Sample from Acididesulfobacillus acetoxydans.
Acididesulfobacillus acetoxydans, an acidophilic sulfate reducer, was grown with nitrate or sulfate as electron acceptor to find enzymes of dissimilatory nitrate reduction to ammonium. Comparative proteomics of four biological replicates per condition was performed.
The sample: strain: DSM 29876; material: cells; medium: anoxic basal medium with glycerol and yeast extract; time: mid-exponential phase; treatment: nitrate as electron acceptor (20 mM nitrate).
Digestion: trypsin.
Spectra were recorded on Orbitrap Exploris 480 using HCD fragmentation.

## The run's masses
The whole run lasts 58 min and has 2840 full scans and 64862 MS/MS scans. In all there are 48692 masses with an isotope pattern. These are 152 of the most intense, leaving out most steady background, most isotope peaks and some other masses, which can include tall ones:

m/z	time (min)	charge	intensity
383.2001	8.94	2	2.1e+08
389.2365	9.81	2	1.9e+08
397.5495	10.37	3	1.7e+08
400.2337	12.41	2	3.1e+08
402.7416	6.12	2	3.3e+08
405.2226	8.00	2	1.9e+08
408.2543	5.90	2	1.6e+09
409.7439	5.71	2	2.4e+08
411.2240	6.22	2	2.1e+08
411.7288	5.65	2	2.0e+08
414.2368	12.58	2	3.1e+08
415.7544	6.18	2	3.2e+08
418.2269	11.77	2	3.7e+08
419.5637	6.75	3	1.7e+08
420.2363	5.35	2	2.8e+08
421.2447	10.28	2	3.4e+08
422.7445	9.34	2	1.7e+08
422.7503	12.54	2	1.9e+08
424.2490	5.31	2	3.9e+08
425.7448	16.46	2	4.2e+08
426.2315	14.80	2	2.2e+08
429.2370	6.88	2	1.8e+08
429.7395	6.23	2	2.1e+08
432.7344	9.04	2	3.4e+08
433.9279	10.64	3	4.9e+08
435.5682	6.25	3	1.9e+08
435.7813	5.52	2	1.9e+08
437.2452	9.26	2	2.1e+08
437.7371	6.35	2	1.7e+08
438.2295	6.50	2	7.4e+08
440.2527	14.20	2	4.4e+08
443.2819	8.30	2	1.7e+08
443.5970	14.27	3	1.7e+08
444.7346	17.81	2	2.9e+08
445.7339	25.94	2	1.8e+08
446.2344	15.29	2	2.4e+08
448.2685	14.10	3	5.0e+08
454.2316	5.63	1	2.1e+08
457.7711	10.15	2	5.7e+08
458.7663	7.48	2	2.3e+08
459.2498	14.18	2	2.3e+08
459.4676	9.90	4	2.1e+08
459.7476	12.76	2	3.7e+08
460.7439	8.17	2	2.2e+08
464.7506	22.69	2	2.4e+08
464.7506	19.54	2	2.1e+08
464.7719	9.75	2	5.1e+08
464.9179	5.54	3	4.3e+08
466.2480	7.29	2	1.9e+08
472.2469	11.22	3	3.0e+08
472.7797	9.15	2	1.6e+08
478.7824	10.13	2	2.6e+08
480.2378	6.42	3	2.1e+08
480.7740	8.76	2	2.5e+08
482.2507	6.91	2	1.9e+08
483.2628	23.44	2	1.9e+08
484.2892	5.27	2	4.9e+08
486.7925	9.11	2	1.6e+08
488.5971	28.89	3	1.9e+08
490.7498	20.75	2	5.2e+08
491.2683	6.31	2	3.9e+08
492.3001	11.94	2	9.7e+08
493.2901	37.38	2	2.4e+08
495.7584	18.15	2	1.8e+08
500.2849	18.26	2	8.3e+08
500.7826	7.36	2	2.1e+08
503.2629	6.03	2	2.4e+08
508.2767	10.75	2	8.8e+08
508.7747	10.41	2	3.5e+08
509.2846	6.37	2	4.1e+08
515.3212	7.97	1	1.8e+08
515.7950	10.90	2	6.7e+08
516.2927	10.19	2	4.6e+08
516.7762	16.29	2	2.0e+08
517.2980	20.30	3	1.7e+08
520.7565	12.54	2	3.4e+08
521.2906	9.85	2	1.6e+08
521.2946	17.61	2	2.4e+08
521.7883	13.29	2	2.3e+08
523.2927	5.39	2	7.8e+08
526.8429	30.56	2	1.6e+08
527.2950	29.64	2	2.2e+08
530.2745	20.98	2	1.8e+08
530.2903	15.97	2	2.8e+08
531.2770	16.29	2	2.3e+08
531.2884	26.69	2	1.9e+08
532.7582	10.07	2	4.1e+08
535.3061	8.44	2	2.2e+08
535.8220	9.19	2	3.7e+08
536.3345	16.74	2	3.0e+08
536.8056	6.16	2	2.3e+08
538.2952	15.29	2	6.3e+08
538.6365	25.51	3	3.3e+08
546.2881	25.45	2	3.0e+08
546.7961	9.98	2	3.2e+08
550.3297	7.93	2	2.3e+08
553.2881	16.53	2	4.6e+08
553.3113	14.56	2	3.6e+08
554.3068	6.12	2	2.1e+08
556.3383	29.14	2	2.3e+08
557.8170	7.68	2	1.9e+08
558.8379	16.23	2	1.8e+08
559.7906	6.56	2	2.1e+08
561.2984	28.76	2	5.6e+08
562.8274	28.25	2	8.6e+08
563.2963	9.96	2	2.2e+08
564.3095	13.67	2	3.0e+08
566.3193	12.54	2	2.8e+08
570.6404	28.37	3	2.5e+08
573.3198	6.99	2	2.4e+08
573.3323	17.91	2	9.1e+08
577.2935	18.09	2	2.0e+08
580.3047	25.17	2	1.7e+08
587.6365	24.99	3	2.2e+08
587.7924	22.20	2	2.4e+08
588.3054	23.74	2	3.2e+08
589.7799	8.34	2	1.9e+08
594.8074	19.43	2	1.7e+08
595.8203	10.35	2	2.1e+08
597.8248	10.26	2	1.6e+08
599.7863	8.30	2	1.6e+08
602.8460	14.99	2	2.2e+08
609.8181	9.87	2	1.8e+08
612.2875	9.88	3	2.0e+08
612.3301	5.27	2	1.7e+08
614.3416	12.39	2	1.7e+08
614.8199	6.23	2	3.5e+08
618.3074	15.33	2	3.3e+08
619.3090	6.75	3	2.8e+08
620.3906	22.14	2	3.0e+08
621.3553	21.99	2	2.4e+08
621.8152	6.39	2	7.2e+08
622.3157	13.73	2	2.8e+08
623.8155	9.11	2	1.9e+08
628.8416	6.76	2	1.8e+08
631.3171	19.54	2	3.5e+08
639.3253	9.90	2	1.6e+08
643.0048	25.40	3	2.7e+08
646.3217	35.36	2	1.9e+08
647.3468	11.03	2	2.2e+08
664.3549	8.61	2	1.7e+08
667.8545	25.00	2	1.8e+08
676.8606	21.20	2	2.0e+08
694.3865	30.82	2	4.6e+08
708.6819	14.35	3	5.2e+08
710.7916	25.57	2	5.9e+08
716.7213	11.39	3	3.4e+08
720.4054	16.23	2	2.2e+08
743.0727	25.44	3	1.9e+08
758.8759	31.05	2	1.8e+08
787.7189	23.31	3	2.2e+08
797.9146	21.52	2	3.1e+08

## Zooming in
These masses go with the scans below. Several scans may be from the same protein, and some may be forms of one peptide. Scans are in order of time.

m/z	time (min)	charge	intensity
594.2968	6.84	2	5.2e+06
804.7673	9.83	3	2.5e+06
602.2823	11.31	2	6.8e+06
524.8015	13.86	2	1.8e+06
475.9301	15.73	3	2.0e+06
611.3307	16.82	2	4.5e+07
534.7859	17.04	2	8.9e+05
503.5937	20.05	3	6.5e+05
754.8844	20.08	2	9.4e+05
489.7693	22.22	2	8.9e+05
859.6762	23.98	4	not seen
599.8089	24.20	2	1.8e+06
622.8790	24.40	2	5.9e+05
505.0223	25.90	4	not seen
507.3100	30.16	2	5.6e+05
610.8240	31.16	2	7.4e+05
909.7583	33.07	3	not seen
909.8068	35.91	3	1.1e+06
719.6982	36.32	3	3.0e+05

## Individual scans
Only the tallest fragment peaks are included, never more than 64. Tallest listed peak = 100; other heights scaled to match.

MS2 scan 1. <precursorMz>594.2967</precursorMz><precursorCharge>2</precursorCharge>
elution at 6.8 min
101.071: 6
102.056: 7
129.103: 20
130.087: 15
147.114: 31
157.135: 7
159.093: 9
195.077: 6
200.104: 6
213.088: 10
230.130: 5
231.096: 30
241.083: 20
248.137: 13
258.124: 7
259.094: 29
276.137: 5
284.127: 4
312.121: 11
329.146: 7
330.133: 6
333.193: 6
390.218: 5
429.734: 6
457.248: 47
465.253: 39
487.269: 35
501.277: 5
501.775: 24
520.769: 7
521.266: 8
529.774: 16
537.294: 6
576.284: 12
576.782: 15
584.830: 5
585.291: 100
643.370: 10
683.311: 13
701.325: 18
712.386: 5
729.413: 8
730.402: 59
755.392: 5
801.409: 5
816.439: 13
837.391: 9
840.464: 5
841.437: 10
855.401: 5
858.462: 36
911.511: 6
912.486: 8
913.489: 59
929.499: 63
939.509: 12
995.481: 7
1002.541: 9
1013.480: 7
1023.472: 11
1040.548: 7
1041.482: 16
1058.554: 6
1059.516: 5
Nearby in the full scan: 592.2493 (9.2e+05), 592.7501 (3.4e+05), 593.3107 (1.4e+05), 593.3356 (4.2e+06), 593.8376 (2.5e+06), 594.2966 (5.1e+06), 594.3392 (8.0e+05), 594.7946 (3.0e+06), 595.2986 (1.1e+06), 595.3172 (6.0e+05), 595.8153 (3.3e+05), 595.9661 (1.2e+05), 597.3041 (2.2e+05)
Peptide candidates:
  EEAQSRPGWK | 99%
Protein: Bifunctional purine biosynthesis protein PurH (purH, A0A8S0VWK8)
Fragment annotation:
147.114	y1
333.193	y2
390.218	y3
487.269	y4
643.370	y5
730.402	y6
858.462	y7
429.734	y7^2
929.499	y8
465.253	y8^2
529.774	y9^2
259.094	b2
330.133	b3
701.325	b6
855.401	b8
1041.482	b9
129.103	y1-H2O
130.087	y1-NH3
712.386	y6-H2O
841.437	y7-NH3
520.769	y9-H2O^2
521.266	y9-NH3^2
241.083	b2-H2O
312.121	b3-H2O
683.311	b6-H2O
837.391	b8-H2O
1023.472	b9-H2O
102.056	a1
231.096	a2
1013.480	a9
585.291	parent-H2O^2
200.104	internal AQ
329.146	internal EAQ
101.071	imm Q
159.093	imm W

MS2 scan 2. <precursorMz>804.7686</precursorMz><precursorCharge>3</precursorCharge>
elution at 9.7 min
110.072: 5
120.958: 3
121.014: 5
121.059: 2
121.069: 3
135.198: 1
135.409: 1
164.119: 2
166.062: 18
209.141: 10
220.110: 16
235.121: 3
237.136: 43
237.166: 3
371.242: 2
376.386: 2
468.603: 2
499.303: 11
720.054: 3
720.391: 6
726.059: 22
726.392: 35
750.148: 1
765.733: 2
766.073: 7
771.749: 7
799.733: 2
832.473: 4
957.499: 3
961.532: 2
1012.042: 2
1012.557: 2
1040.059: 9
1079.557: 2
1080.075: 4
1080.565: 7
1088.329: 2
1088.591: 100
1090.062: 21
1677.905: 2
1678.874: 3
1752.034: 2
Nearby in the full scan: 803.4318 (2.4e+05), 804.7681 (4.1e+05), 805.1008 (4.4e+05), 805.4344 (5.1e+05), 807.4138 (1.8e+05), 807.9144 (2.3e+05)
Peptide candidates:
  VHPGTQEVRPQIQAEKDQPVR | 90%
Protein: FtsK gamma domain protein (DEACI_2087, A0A8S0X574)
Fragment annotation:
371.242	y3
499.303	y4
832.473	y14^2
1040.059	y18^2
1088.591	y19^2
726.059	y19^3
771.749	y20^3
237.136	b2
957.499	b17^2
1080.075	y19-NH3^2
209.141	a2
235.121	internal HP
110.072	imm H
726.392	y19^3+i

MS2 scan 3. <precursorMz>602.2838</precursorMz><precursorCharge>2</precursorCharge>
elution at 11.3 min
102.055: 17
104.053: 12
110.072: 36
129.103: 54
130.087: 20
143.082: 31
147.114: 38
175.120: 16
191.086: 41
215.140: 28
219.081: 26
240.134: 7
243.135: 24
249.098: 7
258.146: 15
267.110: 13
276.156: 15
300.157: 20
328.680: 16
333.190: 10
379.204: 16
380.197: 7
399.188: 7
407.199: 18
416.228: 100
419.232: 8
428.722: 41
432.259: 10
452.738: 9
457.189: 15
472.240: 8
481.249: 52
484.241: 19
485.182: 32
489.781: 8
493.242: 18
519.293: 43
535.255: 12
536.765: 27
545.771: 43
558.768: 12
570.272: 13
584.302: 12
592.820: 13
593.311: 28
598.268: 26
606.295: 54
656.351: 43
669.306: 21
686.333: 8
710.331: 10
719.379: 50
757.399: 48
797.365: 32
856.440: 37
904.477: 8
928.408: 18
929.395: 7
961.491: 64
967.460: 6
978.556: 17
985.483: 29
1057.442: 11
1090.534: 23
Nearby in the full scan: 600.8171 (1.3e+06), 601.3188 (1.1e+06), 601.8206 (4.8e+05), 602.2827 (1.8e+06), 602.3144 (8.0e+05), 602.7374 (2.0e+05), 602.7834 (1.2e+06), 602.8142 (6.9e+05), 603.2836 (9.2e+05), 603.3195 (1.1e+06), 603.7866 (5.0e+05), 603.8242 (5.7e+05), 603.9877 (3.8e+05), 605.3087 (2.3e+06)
Peptide candidates:
  SMEHLAQMEK | 99%
Protein: Bifunctional purine biosynthesis protein PurH (purH, A0A8S0VWK8)
Fragment annotation:
147.114	y1
276.156	y2
407.199	y3
535.255	y4
606.295	y5
719.379	y6
856.440	y7
428.722	y7^2
985.483	y8
493.242	y8^2
558.768	y9^2
219.081	b2
485.182	b4
598.268	b5
669.306	b6
797.365	b7
399.188	b7^2
928.408	b8
1057.442	b9
129.103	y1-H2O
130.087	y1-NH3
258.146	y2-H2O
484.241	y8-H2O^2
191.086	a2
457.189	a4
570.272	a5
249.098	internal EH-H2O
267.110	internal EH
380.197	internal EHL
102.055	imm E
104.053	imm M
110.072	imm H
Probably co-isolated: IEGFTHSVSAR, charge 2, m/z 602.31; its peaks: y1 175.120, b2 243.135, b3 300.157, y3 333.190, y4 432.259, y5 519.293, y6 656.351, y7 757.399, y9 961.491, y10 1090.534

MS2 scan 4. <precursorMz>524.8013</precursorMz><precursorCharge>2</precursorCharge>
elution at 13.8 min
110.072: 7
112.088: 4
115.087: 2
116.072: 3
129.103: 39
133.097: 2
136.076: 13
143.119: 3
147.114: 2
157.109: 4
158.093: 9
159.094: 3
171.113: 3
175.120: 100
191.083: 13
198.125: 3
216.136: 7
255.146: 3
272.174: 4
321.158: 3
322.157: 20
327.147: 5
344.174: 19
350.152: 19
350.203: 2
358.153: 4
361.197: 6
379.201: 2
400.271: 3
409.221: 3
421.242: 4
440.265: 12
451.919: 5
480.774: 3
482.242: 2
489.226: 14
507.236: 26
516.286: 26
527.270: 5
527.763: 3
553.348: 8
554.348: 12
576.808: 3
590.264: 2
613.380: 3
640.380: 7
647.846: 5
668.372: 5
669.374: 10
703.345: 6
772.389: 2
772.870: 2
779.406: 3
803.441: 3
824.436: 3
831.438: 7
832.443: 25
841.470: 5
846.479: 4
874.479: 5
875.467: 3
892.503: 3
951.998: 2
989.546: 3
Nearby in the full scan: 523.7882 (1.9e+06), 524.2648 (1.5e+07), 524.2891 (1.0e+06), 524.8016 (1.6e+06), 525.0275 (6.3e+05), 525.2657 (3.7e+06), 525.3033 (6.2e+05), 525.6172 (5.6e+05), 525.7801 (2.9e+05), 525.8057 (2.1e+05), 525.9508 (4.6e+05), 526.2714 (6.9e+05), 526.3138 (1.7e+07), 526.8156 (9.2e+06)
Peptide candidates:
  RLQLEYAR | 95%
Protein: FtsK gamma domain protein (DEACI_2087, A0A8S0X574)
Fragment annotation:
175.120	y1
409.221	y3
779.406	y6
892.503	y7
640.380	b5
803.441	b6
874.479	b7
157.109	y1-H2O
158.093	y1-NH3
875.467	y7-NH3
516.286	parent-NH3^2
112.088	imm R-NH3
136.076	imm Y
Probably co-isolated: GYHLYVGGNGGVKPR, charge 3, m/z 525.28; its peaks: y2 272.174, b3 358.153, y3 400.271, y6 613.380, y9 841.470

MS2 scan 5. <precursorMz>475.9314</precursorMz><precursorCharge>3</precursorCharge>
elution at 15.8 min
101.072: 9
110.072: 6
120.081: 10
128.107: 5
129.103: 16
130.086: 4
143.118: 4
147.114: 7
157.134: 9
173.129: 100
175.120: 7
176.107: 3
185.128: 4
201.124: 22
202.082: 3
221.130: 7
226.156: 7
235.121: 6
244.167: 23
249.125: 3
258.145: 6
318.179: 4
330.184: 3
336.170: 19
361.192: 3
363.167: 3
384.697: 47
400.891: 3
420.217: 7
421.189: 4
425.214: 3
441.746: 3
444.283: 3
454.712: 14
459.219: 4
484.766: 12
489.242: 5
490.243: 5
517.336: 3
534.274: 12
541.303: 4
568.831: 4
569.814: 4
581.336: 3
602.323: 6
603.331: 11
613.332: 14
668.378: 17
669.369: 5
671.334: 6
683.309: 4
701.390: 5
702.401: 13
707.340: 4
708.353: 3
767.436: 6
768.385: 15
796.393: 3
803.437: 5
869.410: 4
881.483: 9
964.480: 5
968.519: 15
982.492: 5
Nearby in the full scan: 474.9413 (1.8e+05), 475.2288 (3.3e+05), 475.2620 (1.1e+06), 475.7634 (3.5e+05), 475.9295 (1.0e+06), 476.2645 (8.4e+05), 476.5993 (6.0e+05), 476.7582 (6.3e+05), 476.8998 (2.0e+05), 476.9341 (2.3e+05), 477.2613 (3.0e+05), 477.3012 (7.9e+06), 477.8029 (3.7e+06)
Peptide candidates:
  TVSGLSNVSHSLPK | 99%
Protein: Pterin binding enzyme (DEACI_1429, A0A8S0XB51)
Fragment annotation:
147.114	y1
244.167	y2
444.283	y4
581.336	y5
668.378	y6
767.436	y7
881.483	y8
968.519	y9
484.766	y9^2
541.303	y10^2
569.814	y11^2
613.332	y12^2
201.124	b2
982.492	b10
129.103	y1-H2O
130.086	y1-NH3
226.156	y2-H2O
964.480	b10-H2O
173.129	a2
202.082	internal SN
258.145	internal SGL
425.214	internal SHSL
110.072	imm H

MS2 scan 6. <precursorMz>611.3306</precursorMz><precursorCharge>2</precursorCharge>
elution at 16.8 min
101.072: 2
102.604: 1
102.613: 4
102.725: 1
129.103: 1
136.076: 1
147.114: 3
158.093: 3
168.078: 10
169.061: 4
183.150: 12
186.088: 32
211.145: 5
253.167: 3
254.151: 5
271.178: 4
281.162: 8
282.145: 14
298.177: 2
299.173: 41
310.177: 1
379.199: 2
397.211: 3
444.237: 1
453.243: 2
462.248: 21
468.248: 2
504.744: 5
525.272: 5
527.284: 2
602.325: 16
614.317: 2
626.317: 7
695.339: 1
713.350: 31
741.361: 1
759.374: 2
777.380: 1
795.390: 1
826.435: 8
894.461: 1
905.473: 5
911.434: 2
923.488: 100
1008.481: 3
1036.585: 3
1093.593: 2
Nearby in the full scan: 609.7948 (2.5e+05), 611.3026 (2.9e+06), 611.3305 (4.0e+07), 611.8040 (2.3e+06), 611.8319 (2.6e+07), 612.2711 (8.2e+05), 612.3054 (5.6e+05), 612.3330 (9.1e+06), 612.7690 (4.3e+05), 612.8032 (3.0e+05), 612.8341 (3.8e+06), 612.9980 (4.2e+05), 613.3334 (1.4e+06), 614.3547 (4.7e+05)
Peptide candidates:
  QGIPISTGASYK | 99%
Protein: PAPS reductase/FAD synthetase protein (DEACI_0021, A0A8S0Y4L5)
Fragment annotation:
147.114	y1
310.177	y2
397.211	y3
468.248	y4
525.272	y5
626.317	y6
713.350	y7
826.435	y8
923.488	y9
462.248	y9^2
1093.593	y11
186.088	b2
299.173	b3
129.103	y1-H2O
695.339	y7-H2O
905.473	y9-H2O
453.243	y9-H2O^2
168.078	b2-H2O
169.061	b2-NH3
281.162	b3-H2O
282.145	b3-NH3
379.199	b4-NH3
101.072	a1
158.093	a2
271.178	a3
602.325	parent-H2O^2
183.150	internal IP-CO
211.145	internal IP
298.177	internal PIS
527.284	internal PISTGA
136.076	imm Y

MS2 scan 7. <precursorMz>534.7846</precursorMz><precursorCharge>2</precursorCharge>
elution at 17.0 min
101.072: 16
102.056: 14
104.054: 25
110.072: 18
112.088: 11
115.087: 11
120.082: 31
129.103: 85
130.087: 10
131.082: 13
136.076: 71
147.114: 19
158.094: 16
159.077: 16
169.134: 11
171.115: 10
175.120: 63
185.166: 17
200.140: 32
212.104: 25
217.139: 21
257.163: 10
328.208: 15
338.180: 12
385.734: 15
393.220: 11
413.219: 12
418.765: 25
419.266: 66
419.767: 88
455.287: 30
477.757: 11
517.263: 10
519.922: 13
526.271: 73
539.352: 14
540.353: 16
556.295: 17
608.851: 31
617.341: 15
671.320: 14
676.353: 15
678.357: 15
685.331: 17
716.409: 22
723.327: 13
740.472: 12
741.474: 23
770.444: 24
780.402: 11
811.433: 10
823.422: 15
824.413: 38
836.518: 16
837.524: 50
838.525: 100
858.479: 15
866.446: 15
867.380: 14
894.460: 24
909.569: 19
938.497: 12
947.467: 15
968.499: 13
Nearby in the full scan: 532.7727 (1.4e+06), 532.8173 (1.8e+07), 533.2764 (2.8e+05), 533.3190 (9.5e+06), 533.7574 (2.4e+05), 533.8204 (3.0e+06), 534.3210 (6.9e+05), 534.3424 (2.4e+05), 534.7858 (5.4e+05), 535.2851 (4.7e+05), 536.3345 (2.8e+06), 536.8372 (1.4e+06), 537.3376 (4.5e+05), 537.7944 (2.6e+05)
Peptide candidates:
  NIREYFAR | 99%
Protein: Fructose-bisphosphate aldolase class-II (DEACI_3889, A0A8S0XD28)
Fragment annotation:
175.120	y1
393.220	y3
556.295	y4
685.331	y5
477.757	y7^2
676.353	b5
823.422	b6
894.460	b7
158.094	y1-NH3
824.413	y6-NH3
200.140	a2
526.271	parent-NH3^2
102.056	imm E
112.088	imm R-NH3
120.082	imm F
136.076	imm Y

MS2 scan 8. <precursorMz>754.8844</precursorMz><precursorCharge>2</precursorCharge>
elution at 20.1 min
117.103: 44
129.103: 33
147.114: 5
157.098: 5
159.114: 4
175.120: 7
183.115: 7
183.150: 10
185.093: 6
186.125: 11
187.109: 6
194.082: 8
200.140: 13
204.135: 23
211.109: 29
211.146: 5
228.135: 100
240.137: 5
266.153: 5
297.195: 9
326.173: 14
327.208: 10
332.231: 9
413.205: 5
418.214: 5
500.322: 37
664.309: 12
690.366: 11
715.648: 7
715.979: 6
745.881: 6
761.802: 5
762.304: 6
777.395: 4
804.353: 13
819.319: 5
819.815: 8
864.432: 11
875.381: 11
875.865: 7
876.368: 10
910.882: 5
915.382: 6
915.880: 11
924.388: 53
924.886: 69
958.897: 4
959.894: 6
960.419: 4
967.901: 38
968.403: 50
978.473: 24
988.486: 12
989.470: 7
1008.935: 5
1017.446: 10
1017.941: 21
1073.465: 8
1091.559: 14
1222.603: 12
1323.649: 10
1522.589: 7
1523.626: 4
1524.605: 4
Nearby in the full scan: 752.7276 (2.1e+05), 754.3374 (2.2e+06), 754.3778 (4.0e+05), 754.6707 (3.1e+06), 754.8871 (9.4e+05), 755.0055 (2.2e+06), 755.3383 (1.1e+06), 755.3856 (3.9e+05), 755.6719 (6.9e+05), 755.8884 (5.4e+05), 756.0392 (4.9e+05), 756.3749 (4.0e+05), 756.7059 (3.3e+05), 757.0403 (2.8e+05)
Peptide candidates:
  GKTMLNSISMEAAR | 90%
Protein: Pterin binding enzyme (DEACI_1429, A0A8S0XB51)
Fragment annotation:
175.120	y1
664.309	y6
777.395	y7
864.432	y8
978.473	y9
1091.559	y10
1222.603	y11
1323.649	y12
186.125	b2
418.214	b4
745.881	parent-H2O^2

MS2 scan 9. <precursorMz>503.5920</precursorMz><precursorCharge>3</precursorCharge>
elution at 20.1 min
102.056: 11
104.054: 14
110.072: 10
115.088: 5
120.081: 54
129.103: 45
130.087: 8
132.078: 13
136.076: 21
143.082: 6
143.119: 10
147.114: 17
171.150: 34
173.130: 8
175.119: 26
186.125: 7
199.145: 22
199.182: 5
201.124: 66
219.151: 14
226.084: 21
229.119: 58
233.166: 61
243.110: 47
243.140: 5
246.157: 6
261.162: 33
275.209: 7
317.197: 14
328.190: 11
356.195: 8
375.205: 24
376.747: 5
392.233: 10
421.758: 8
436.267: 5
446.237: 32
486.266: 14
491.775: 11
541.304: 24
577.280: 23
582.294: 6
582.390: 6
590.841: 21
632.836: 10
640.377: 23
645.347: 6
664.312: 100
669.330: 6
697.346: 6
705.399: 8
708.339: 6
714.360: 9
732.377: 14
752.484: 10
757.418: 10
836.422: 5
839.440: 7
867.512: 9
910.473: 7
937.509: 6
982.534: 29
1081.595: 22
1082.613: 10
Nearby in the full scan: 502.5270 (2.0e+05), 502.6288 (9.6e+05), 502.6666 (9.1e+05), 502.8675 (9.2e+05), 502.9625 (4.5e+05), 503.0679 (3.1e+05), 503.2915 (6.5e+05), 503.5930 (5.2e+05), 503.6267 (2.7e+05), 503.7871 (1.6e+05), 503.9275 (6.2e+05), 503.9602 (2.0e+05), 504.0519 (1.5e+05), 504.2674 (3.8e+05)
Same neutral mass as scan 8, in a different charge state and at about the same time. The peaks in common include scan 8's b2, y1 and y6.
Peptide candidates:
  GKTMLNSISMEAAR | 99%
Protein: Pterin binding enzyme (DEACI_1429, A0A8S0XB51)
Fragment annotation:
175.119	y1
246.157	y2
317.197	y3
446.237	y4
577.280	y5
664.312	y6
186.125	b2
645.347	b6
732.377	b7
714.360	b7-H2O
102.056	imm E
104.054	imm M

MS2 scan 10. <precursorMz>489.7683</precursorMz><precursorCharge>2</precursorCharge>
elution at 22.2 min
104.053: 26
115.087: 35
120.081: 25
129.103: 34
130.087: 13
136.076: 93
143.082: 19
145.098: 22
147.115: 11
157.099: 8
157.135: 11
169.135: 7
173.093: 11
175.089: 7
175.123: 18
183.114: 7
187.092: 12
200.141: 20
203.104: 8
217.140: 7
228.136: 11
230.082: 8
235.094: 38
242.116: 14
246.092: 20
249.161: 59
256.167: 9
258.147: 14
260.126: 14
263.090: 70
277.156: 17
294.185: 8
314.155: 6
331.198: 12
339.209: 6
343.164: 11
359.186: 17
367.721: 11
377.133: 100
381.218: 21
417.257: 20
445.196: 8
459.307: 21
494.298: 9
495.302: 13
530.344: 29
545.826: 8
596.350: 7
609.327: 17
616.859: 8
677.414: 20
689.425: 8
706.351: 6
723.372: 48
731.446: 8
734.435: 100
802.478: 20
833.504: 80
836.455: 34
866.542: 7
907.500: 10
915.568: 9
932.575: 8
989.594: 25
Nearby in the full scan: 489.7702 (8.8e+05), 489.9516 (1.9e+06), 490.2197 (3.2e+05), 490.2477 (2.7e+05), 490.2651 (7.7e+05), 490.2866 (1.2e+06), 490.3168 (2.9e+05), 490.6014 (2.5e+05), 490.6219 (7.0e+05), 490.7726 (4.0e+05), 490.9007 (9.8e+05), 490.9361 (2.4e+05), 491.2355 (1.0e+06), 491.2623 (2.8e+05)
Peptide candidates:
  AALNDISFK | 99%
Protein: Pentapeptide repeat (DEACI_0300, A0A8S0WKW9)
Fragment annotation:
147.115	y1
294.185	y2
381.218	y3
494.298	y4
609.327	y5
723.372	y6
836.455	y7
907.500	y8
143.082	b2
256.167	b3
129.103	y1-H2O
130.087	y1-NH3
277.156	y2-NH3
706.351	y6-NH3
115.087	a2
343.164	internal LND
120.081	imm F

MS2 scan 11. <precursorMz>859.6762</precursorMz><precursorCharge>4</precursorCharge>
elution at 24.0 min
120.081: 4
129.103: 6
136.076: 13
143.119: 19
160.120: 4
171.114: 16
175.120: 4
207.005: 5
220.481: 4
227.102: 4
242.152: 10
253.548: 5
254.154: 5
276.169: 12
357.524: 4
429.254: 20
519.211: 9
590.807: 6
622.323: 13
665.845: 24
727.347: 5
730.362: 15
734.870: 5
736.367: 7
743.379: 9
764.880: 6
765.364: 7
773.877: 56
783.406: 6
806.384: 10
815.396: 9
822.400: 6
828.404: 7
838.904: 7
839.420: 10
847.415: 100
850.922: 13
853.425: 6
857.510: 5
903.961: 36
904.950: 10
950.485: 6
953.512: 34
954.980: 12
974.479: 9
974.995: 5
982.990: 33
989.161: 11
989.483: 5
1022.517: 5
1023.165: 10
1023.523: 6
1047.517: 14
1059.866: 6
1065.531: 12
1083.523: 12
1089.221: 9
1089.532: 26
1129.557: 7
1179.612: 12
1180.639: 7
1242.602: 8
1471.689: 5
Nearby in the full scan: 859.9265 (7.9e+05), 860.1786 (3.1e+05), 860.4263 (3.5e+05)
Peptide candidates:
  GLAETDRPLPEYEGTLFSESPSSDKRAPETR | 99%
Protein: FtsK gamma domain protein (DEACI_2087, A0A8S0X574)
Fragment annotation:
175.120	y1
276.169	y2
857.510	y7
429.254	y7^2
622.323	y11^2
665.845	y12^2
730.362	y13^2
773.877	y14^2
847.415	y15^2
903.961	y16^2
982.990	y18^2
1047.517	y19^2
828.404	y22^3
950.485	y25^3
1022.517	y27^3
1065.531	y28^3
1089.221	y29^3
171.114	b2
242.152	b3
743.379	b7
953.512	b9
1179.612	b11
1471.689	b13
736.367	b13^2
764.880	b14^2
815.396	b15^2
1129.557	y10-NH3
765.364	y14-NH3^2
838.904	y15-NH3^2
974.479	y18-NH3^2
822.400	b8-H2O
727.347	b13-H2O^2
806.384	b15-H2O^2
143.119	a2
227.102	internal PE
519.211	internal PEYE
120.081	imm F
136.076	imm Y

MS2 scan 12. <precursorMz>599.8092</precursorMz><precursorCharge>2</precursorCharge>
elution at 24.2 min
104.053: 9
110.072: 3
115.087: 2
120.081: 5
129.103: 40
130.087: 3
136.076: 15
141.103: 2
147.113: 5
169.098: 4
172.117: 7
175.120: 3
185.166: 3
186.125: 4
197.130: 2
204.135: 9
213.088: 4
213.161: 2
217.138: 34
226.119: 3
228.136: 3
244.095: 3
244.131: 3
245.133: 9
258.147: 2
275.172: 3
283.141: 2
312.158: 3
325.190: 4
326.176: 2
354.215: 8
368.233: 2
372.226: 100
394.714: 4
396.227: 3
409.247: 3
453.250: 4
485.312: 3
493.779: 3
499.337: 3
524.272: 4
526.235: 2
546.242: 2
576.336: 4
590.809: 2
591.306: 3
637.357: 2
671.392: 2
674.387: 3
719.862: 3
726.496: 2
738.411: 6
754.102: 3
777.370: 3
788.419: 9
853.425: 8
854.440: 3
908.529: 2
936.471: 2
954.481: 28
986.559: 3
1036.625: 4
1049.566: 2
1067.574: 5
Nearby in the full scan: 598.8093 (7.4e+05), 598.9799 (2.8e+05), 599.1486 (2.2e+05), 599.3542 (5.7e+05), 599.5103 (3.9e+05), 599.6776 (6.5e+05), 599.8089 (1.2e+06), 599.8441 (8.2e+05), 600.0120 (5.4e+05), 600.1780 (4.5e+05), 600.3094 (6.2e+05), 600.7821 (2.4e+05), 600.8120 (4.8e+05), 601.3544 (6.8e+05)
Peptide candidates:
  MLTDTIDYVK | 99%
Protein: Acyl-CoA dehydrogenase/oxidase C-terminal (DEACI_1946, A0A8S0WFR7)
Fragment annotation:
147.113	y1
409.247	y3
524.272	y4
637.357	y5
738.411	y6
853.425	y7
954.481	y8
1067.574	y9
245.133	b2
129.103	y1-H2O
130.087	y1-NH3
936.471	y8-H2O
1049.566	y9-H2O
217.138	a2
590.809	parent-H2O^2
104.053	imm M
136.076	imm Y
591.306	parent-H2O^2+i

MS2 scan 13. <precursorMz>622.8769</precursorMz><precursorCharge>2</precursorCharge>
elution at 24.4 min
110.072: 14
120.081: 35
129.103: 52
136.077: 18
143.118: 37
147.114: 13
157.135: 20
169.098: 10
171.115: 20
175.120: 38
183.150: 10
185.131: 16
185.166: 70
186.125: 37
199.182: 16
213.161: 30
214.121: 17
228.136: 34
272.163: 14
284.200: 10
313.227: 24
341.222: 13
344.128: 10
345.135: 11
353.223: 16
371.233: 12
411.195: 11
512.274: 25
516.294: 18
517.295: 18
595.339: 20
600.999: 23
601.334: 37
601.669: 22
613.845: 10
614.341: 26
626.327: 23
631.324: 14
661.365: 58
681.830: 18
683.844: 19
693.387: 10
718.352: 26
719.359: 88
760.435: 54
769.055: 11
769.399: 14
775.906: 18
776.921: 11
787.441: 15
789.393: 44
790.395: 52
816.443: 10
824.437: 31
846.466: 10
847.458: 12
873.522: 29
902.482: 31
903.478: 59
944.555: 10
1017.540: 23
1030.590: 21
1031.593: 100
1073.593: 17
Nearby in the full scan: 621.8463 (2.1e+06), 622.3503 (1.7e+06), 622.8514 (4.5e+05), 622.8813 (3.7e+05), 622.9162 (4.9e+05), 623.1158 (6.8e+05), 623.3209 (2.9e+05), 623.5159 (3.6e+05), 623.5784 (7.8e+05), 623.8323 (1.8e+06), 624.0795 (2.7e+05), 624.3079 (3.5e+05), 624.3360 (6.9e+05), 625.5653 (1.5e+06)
Peptide candidates:
  LVSALVSQSLAR via the M+1 peak | 99%
Protein: Acyl-CoA dehydrogenase/oxidase C-terminal (DEACI_1946, A0A8S0WFR7)
Fragment annotation:
175.120	y1
661.365	y6
760.435	y7
873.522	y8
944.555	y9
1031.593	y10
516.294	y10^2
213.161	b2
371.233	b4
353.223	b4-H2O
185.166	a2
272.163	internal SAL
284.200	internal ALV

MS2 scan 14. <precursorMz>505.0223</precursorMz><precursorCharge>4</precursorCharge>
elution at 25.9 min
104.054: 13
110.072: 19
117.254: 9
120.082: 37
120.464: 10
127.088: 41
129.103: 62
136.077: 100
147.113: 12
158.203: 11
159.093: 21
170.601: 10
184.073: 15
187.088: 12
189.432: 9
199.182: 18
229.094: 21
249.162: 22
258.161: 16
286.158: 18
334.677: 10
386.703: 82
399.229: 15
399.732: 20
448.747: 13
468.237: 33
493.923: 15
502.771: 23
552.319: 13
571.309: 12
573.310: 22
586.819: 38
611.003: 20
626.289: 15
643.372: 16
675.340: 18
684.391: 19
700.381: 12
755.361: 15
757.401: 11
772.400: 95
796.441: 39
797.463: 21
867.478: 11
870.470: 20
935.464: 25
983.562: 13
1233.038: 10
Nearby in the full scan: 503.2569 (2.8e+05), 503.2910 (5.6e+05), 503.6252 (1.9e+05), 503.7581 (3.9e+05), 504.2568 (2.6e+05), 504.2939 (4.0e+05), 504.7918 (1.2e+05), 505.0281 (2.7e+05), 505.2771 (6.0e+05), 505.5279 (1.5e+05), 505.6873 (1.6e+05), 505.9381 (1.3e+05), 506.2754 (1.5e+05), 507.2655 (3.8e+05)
Peptide candidates:
  VWLKEAELLYPNNKGDK | 90%
Protein: PAPS reductase/FAD synthetase protein (DEACI_0021, A0A8S0Y4L5)
Fragment annotation:
147.113	y1
675.340	y6
772.400	y7
386.703	y7^2
935.464	y8
468.237	y8^2
286.158	b2
129.103	y1-H2O
755.361	y7-NH3
258.161	a2
626.289	internal PNNKGD
136.077	imm Y
159.093	imm W

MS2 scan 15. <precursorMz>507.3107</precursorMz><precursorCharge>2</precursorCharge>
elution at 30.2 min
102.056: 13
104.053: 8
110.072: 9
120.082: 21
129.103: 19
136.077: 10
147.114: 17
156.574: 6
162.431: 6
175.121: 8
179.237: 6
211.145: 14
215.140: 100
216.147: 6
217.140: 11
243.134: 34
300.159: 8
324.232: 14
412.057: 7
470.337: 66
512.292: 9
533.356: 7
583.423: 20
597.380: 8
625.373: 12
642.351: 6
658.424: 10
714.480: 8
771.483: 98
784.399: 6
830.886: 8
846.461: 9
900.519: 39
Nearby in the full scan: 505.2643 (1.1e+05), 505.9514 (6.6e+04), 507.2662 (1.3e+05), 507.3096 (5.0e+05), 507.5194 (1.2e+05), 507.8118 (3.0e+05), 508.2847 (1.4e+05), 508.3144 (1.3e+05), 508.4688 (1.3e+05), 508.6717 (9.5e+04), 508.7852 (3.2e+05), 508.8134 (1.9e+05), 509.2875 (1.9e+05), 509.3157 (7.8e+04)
Peptide candidates:
  LEGMLPLIK | 99%
Protein: Pterin binding enzyme (DEACI_1429, A0A8S0XB51)
Fragment annotation:
147.114	y1
470.337	y4
583.423	y5
771.483	y7
900.519	y8
243.134	b2
300.159	b3
129.103	y1-H2O
215.140	a2
211.145	internal LP
324.232	internal LPL
102.056	imm E
104.053	imm M

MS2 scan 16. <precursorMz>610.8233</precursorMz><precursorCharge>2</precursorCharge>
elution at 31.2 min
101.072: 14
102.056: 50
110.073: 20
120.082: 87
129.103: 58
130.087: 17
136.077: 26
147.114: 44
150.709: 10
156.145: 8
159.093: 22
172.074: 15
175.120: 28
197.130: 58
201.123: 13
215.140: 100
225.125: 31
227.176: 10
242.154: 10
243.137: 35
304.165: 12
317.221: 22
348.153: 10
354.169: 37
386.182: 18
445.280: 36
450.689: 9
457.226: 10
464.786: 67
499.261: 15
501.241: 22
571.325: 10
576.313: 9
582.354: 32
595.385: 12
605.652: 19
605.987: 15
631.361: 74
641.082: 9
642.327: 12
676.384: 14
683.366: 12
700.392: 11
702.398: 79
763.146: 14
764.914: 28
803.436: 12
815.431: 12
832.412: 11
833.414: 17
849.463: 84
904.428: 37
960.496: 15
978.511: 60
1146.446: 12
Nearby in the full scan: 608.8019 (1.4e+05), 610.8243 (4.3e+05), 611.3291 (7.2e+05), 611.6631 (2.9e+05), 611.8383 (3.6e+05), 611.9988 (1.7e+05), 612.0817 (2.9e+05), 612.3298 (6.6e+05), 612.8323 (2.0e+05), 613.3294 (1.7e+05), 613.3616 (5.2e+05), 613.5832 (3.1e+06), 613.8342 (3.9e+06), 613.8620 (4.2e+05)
Peptide candidates:
  ELEFAWQAVK | 99%
Protein: Bifunctional purine biosynthesis protein PurH (purH, A0A8S0VWK8)
Fragment annotation:
147.114	y1
317.221	y3
445.280	y4
631.361	y5
702.398	y6
849.463	y7
978.511	y8
243.137	b2
904.428	b7
129.103	y1-H2O
130.087	y1-NH3
960.496	y8-H2O
225.125	b2-H2O
354.169	b3-H2O
501.241	b4-H2O
102.056	a1
215.140	a2
386.182	internal AWQ
457.226	internal AWQA
101.072	imm Q
120.082	imm F
159.093	imm W

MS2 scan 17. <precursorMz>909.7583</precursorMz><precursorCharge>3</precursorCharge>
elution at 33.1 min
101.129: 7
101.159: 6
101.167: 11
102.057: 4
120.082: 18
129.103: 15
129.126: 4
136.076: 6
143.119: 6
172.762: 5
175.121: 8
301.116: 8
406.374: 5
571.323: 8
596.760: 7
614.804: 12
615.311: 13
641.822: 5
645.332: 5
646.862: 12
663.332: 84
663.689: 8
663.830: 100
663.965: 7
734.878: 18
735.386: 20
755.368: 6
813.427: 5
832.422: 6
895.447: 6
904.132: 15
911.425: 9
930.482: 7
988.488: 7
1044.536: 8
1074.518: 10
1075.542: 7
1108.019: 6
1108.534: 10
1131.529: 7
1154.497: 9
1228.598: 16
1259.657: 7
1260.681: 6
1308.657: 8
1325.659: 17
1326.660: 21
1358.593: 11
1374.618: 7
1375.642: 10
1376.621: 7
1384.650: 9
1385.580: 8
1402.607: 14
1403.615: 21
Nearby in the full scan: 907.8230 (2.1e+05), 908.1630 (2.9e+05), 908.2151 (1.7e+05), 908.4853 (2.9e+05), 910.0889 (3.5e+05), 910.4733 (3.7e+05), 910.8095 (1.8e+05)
Peptide candidates:
  YFREDWQEFTPPGPENYPELGR | 90%
Protein: FtsK gamma domain protein (DEACI_2087, A0A8S0X574)
Fragment annotation:
175.121	y1
571.323	y5
1074.518	y9
1131.529	y10
1228.598	y11
614.804	y11^2
1325.659	y12
663.332	y12^2
1154.497	b8
1402.607	b10
1385.580	b10-NH3
1374.618	a10
102.057	imm E
120.082	imm F
136.076	imm Y
615.311	y11^2+i
663.830	y12^2+i
1326.660	y12+i
1403.615	b10+i

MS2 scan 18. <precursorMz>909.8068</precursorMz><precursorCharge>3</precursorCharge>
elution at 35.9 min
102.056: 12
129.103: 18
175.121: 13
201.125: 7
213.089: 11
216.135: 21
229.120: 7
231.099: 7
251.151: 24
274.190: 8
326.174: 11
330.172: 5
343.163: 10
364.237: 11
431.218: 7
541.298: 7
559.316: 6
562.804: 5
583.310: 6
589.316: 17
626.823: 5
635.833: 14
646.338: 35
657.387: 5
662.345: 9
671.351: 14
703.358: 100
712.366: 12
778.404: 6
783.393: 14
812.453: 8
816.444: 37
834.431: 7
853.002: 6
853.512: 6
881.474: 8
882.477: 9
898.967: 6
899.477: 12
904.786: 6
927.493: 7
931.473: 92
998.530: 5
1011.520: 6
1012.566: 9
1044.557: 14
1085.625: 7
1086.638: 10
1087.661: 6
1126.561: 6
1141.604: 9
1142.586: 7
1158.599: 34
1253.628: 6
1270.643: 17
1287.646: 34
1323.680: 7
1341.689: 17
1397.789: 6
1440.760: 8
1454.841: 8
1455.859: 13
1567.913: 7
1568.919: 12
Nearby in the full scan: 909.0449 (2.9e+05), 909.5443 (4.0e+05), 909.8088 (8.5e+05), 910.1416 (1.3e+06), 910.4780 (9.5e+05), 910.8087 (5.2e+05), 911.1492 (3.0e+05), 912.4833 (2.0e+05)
Peptide candidates:
  ETISKPGVSLEEAVENIDIGGPSMVR | 99%
Protein: Bifunctional purine biosynthesis protein PurH (purH, A0A8S0VWK8)
Fragment annotation:
175.121	y1
274.190	y2
589.316	y5
646.338	y6
703.358	y7
816.444	y8
931.473	y9
1044.557	y10
1158.599	y11
1287.646	y12
231.099	b2
431.218	b4
559.316	b5
812.453	b8
899.477	b9
1012.566	b10
1141.604	b11
1270.643	b12
635.833	b12^2
1341.689	b13
671.351	b13^2
1440.760	b14
898.967	b17^2
213.089	b2-H2O
326.174	b3-H2O
541.298	b5-H2O
881.474	b9-H2O
562.804	b11-NH3^2
1253.628	b12-NH3
626.823	b12-H2O^2
1323.680	b13-H2O
662.345	b13-H2O^2
712.366	b14-NH3^2
102.056	a1
201.125	internal IS
216.135	internal SK
229.120	internal VE
343.163	internal VEN
583.310	internal PGVSLE

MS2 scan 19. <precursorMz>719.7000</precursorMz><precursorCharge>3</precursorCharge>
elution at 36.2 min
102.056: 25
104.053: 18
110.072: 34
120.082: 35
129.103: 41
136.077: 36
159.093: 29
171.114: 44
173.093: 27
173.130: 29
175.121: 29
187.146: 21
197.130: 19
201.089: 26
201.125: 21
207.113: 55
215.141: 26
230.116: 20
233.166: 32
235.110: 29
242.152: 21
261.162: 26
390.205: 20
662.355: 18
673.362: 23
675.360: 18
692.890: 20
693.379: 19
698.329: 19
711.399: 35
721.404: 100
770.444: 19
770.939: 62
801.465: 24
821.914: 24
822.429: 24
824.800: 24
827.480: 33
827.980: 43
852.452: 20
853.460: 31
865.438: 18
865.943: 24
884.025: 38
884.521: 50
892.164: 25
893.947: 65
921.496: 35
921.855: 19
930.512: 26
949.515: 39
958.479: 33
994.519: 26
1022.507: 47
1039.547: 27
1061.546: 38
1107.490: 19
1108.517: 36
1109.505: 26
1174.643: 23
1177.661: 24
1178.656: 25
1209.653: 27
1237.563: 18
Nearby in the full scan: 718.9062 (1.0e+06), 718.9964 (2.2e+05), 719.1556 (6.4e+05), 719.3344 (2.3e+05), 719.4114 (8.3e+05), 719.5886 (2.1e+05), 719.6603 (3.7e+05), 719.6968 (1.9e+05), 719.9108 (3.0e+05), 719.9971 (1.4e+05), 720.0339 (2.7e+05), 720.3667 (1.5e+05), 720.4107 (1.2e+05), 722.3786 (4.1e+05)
Peptide candidates:
  LGAEGSGFTYLMEKLQQER | 99%
Protein: Acyl-CoA dehydrogenase/oxidase C-terminal (DEACI_1946, A0A8S0WFR7)
Fragment annotation:
175.121	y1
673.362	y5
801.465	y6
930.512	y7
1061.546	y8
1174.643	y9
821.914	y13^2
865.438	y14^2
893.947	y15^2
958.479	y16^2
1022.507	y18^2
171.114	b2
242.152	b3
102.056	imm E
104.053	imm M
120.082	imm F
136.077	imm Y
865.943	y14^2+i

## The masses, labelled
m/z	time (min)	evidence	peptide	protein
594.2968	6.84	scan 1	EEAQSRPGWK	purH
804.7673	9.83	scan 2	VHPGTQEVRPQIQAEKDQPVR	FtsK gamma domain protein (A0A8S0X574)
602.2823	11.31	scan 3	SMEHLAQMEK	purH
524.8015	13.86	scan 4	RLQLEYAR	FtsK gamma domain protein (A0A8S0X574)
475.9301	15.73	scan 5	TVSGLSNVSHSLPK	Pterin binding enzyme (A0A8S0XB51)
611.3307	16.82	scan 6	QGIPISTGASYK	PAPS reductase/FAD synthetase protein (A0A8S0Y4L5)
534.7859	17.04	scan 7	NIREYFAR	Fructose-bisphosphate aldolase class-II (A0A8S0XD28)
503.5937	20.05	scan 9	GKTMLNSISMEAAR	Pterin binding enzyme (A0A8S0XB51)
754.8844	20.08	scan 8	GKTMLNSISMEAAR	Pterin binding enzyme (A0A8S0XB51)
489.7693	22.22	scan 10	AALNDISFK	Pentapeptide repeat (A0A8S0WKW9)
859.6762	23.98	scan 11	GLAETDRPLPEYEGTLFSESPSSDKRAPETR	FtsK gamma domain protein (A0A8S0X574)
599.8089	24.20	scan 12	MLTDTIDYVK	Acyl-CoA dehydrogenase/oxidase C-terminal (A0A8S0WFR7)
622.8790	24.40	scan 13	LVSALVSQSLAR via the M+1 peak	Acyl-CoA dehydrogenase/oxidase C-terminal (A0A8S0WFR7)
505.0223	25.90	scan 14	VWLKEAELLYPNNKGDK	PAPS reductase/FAD synthetase protein (A0A8S0Y4L5)
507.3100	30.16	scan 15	LEGMLPLIK	Pterin binding enzyme (A0A8S0XB51)
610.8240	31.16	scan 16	ELEFAWQAVK	purH
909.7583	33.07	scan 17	YFREDWQEFTPPGPENYPELGR	FtsK gamma domain protein (A0A8S0X574)
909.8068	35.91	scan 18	ETISKPGVSLEEAVENIDIGGPSMVR	purH
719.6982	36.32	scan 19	LGAEGSGFTYLMEKLQQER	Acyl-CoA dehydrogenase/oxidase C-terminal (A0A8S0WFR7)

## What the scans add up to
- Scans 1, 3, 16 and 18: 4 peptides of Bifunctional purine biosynthesis protein PurH (purH, A0A8S0VWK8). These scans cover residues 79-88, 106-131, 354-363 and 401-410 of its 510 residues.
- Scans 2, 4, 11 and 17: 4 peptides of FtsK gamma domain protein (DEACI_2087, A0A8S0X574). These scans cover residues 102-132, 222-243, 287-307 and 434-441 of its 481 residues.
- Scans 5, 8, 9 and 15: 3 peptides of Pterin binding enzyme (DEACI_1429, A0A8S0XB51). These scans cover residues 90-112 and 190-203 of its 263 residues.
- Scans 6 and 14: 2 peptides of PAPS reductase/FAD synthetase protein (DEACI_0021, A0A8S0Y4L5). These scans cover residues 558-574 and 663-674 of its 777 residues.
- Scans 12, 13 and 19: 3 peptides of Acyl-CoA dehydrogenase/oxidase C-terminal (DEACI_1946, A0A8S0WFR7). These scans cover residues 223-253 and 255-264 of its 377 residues.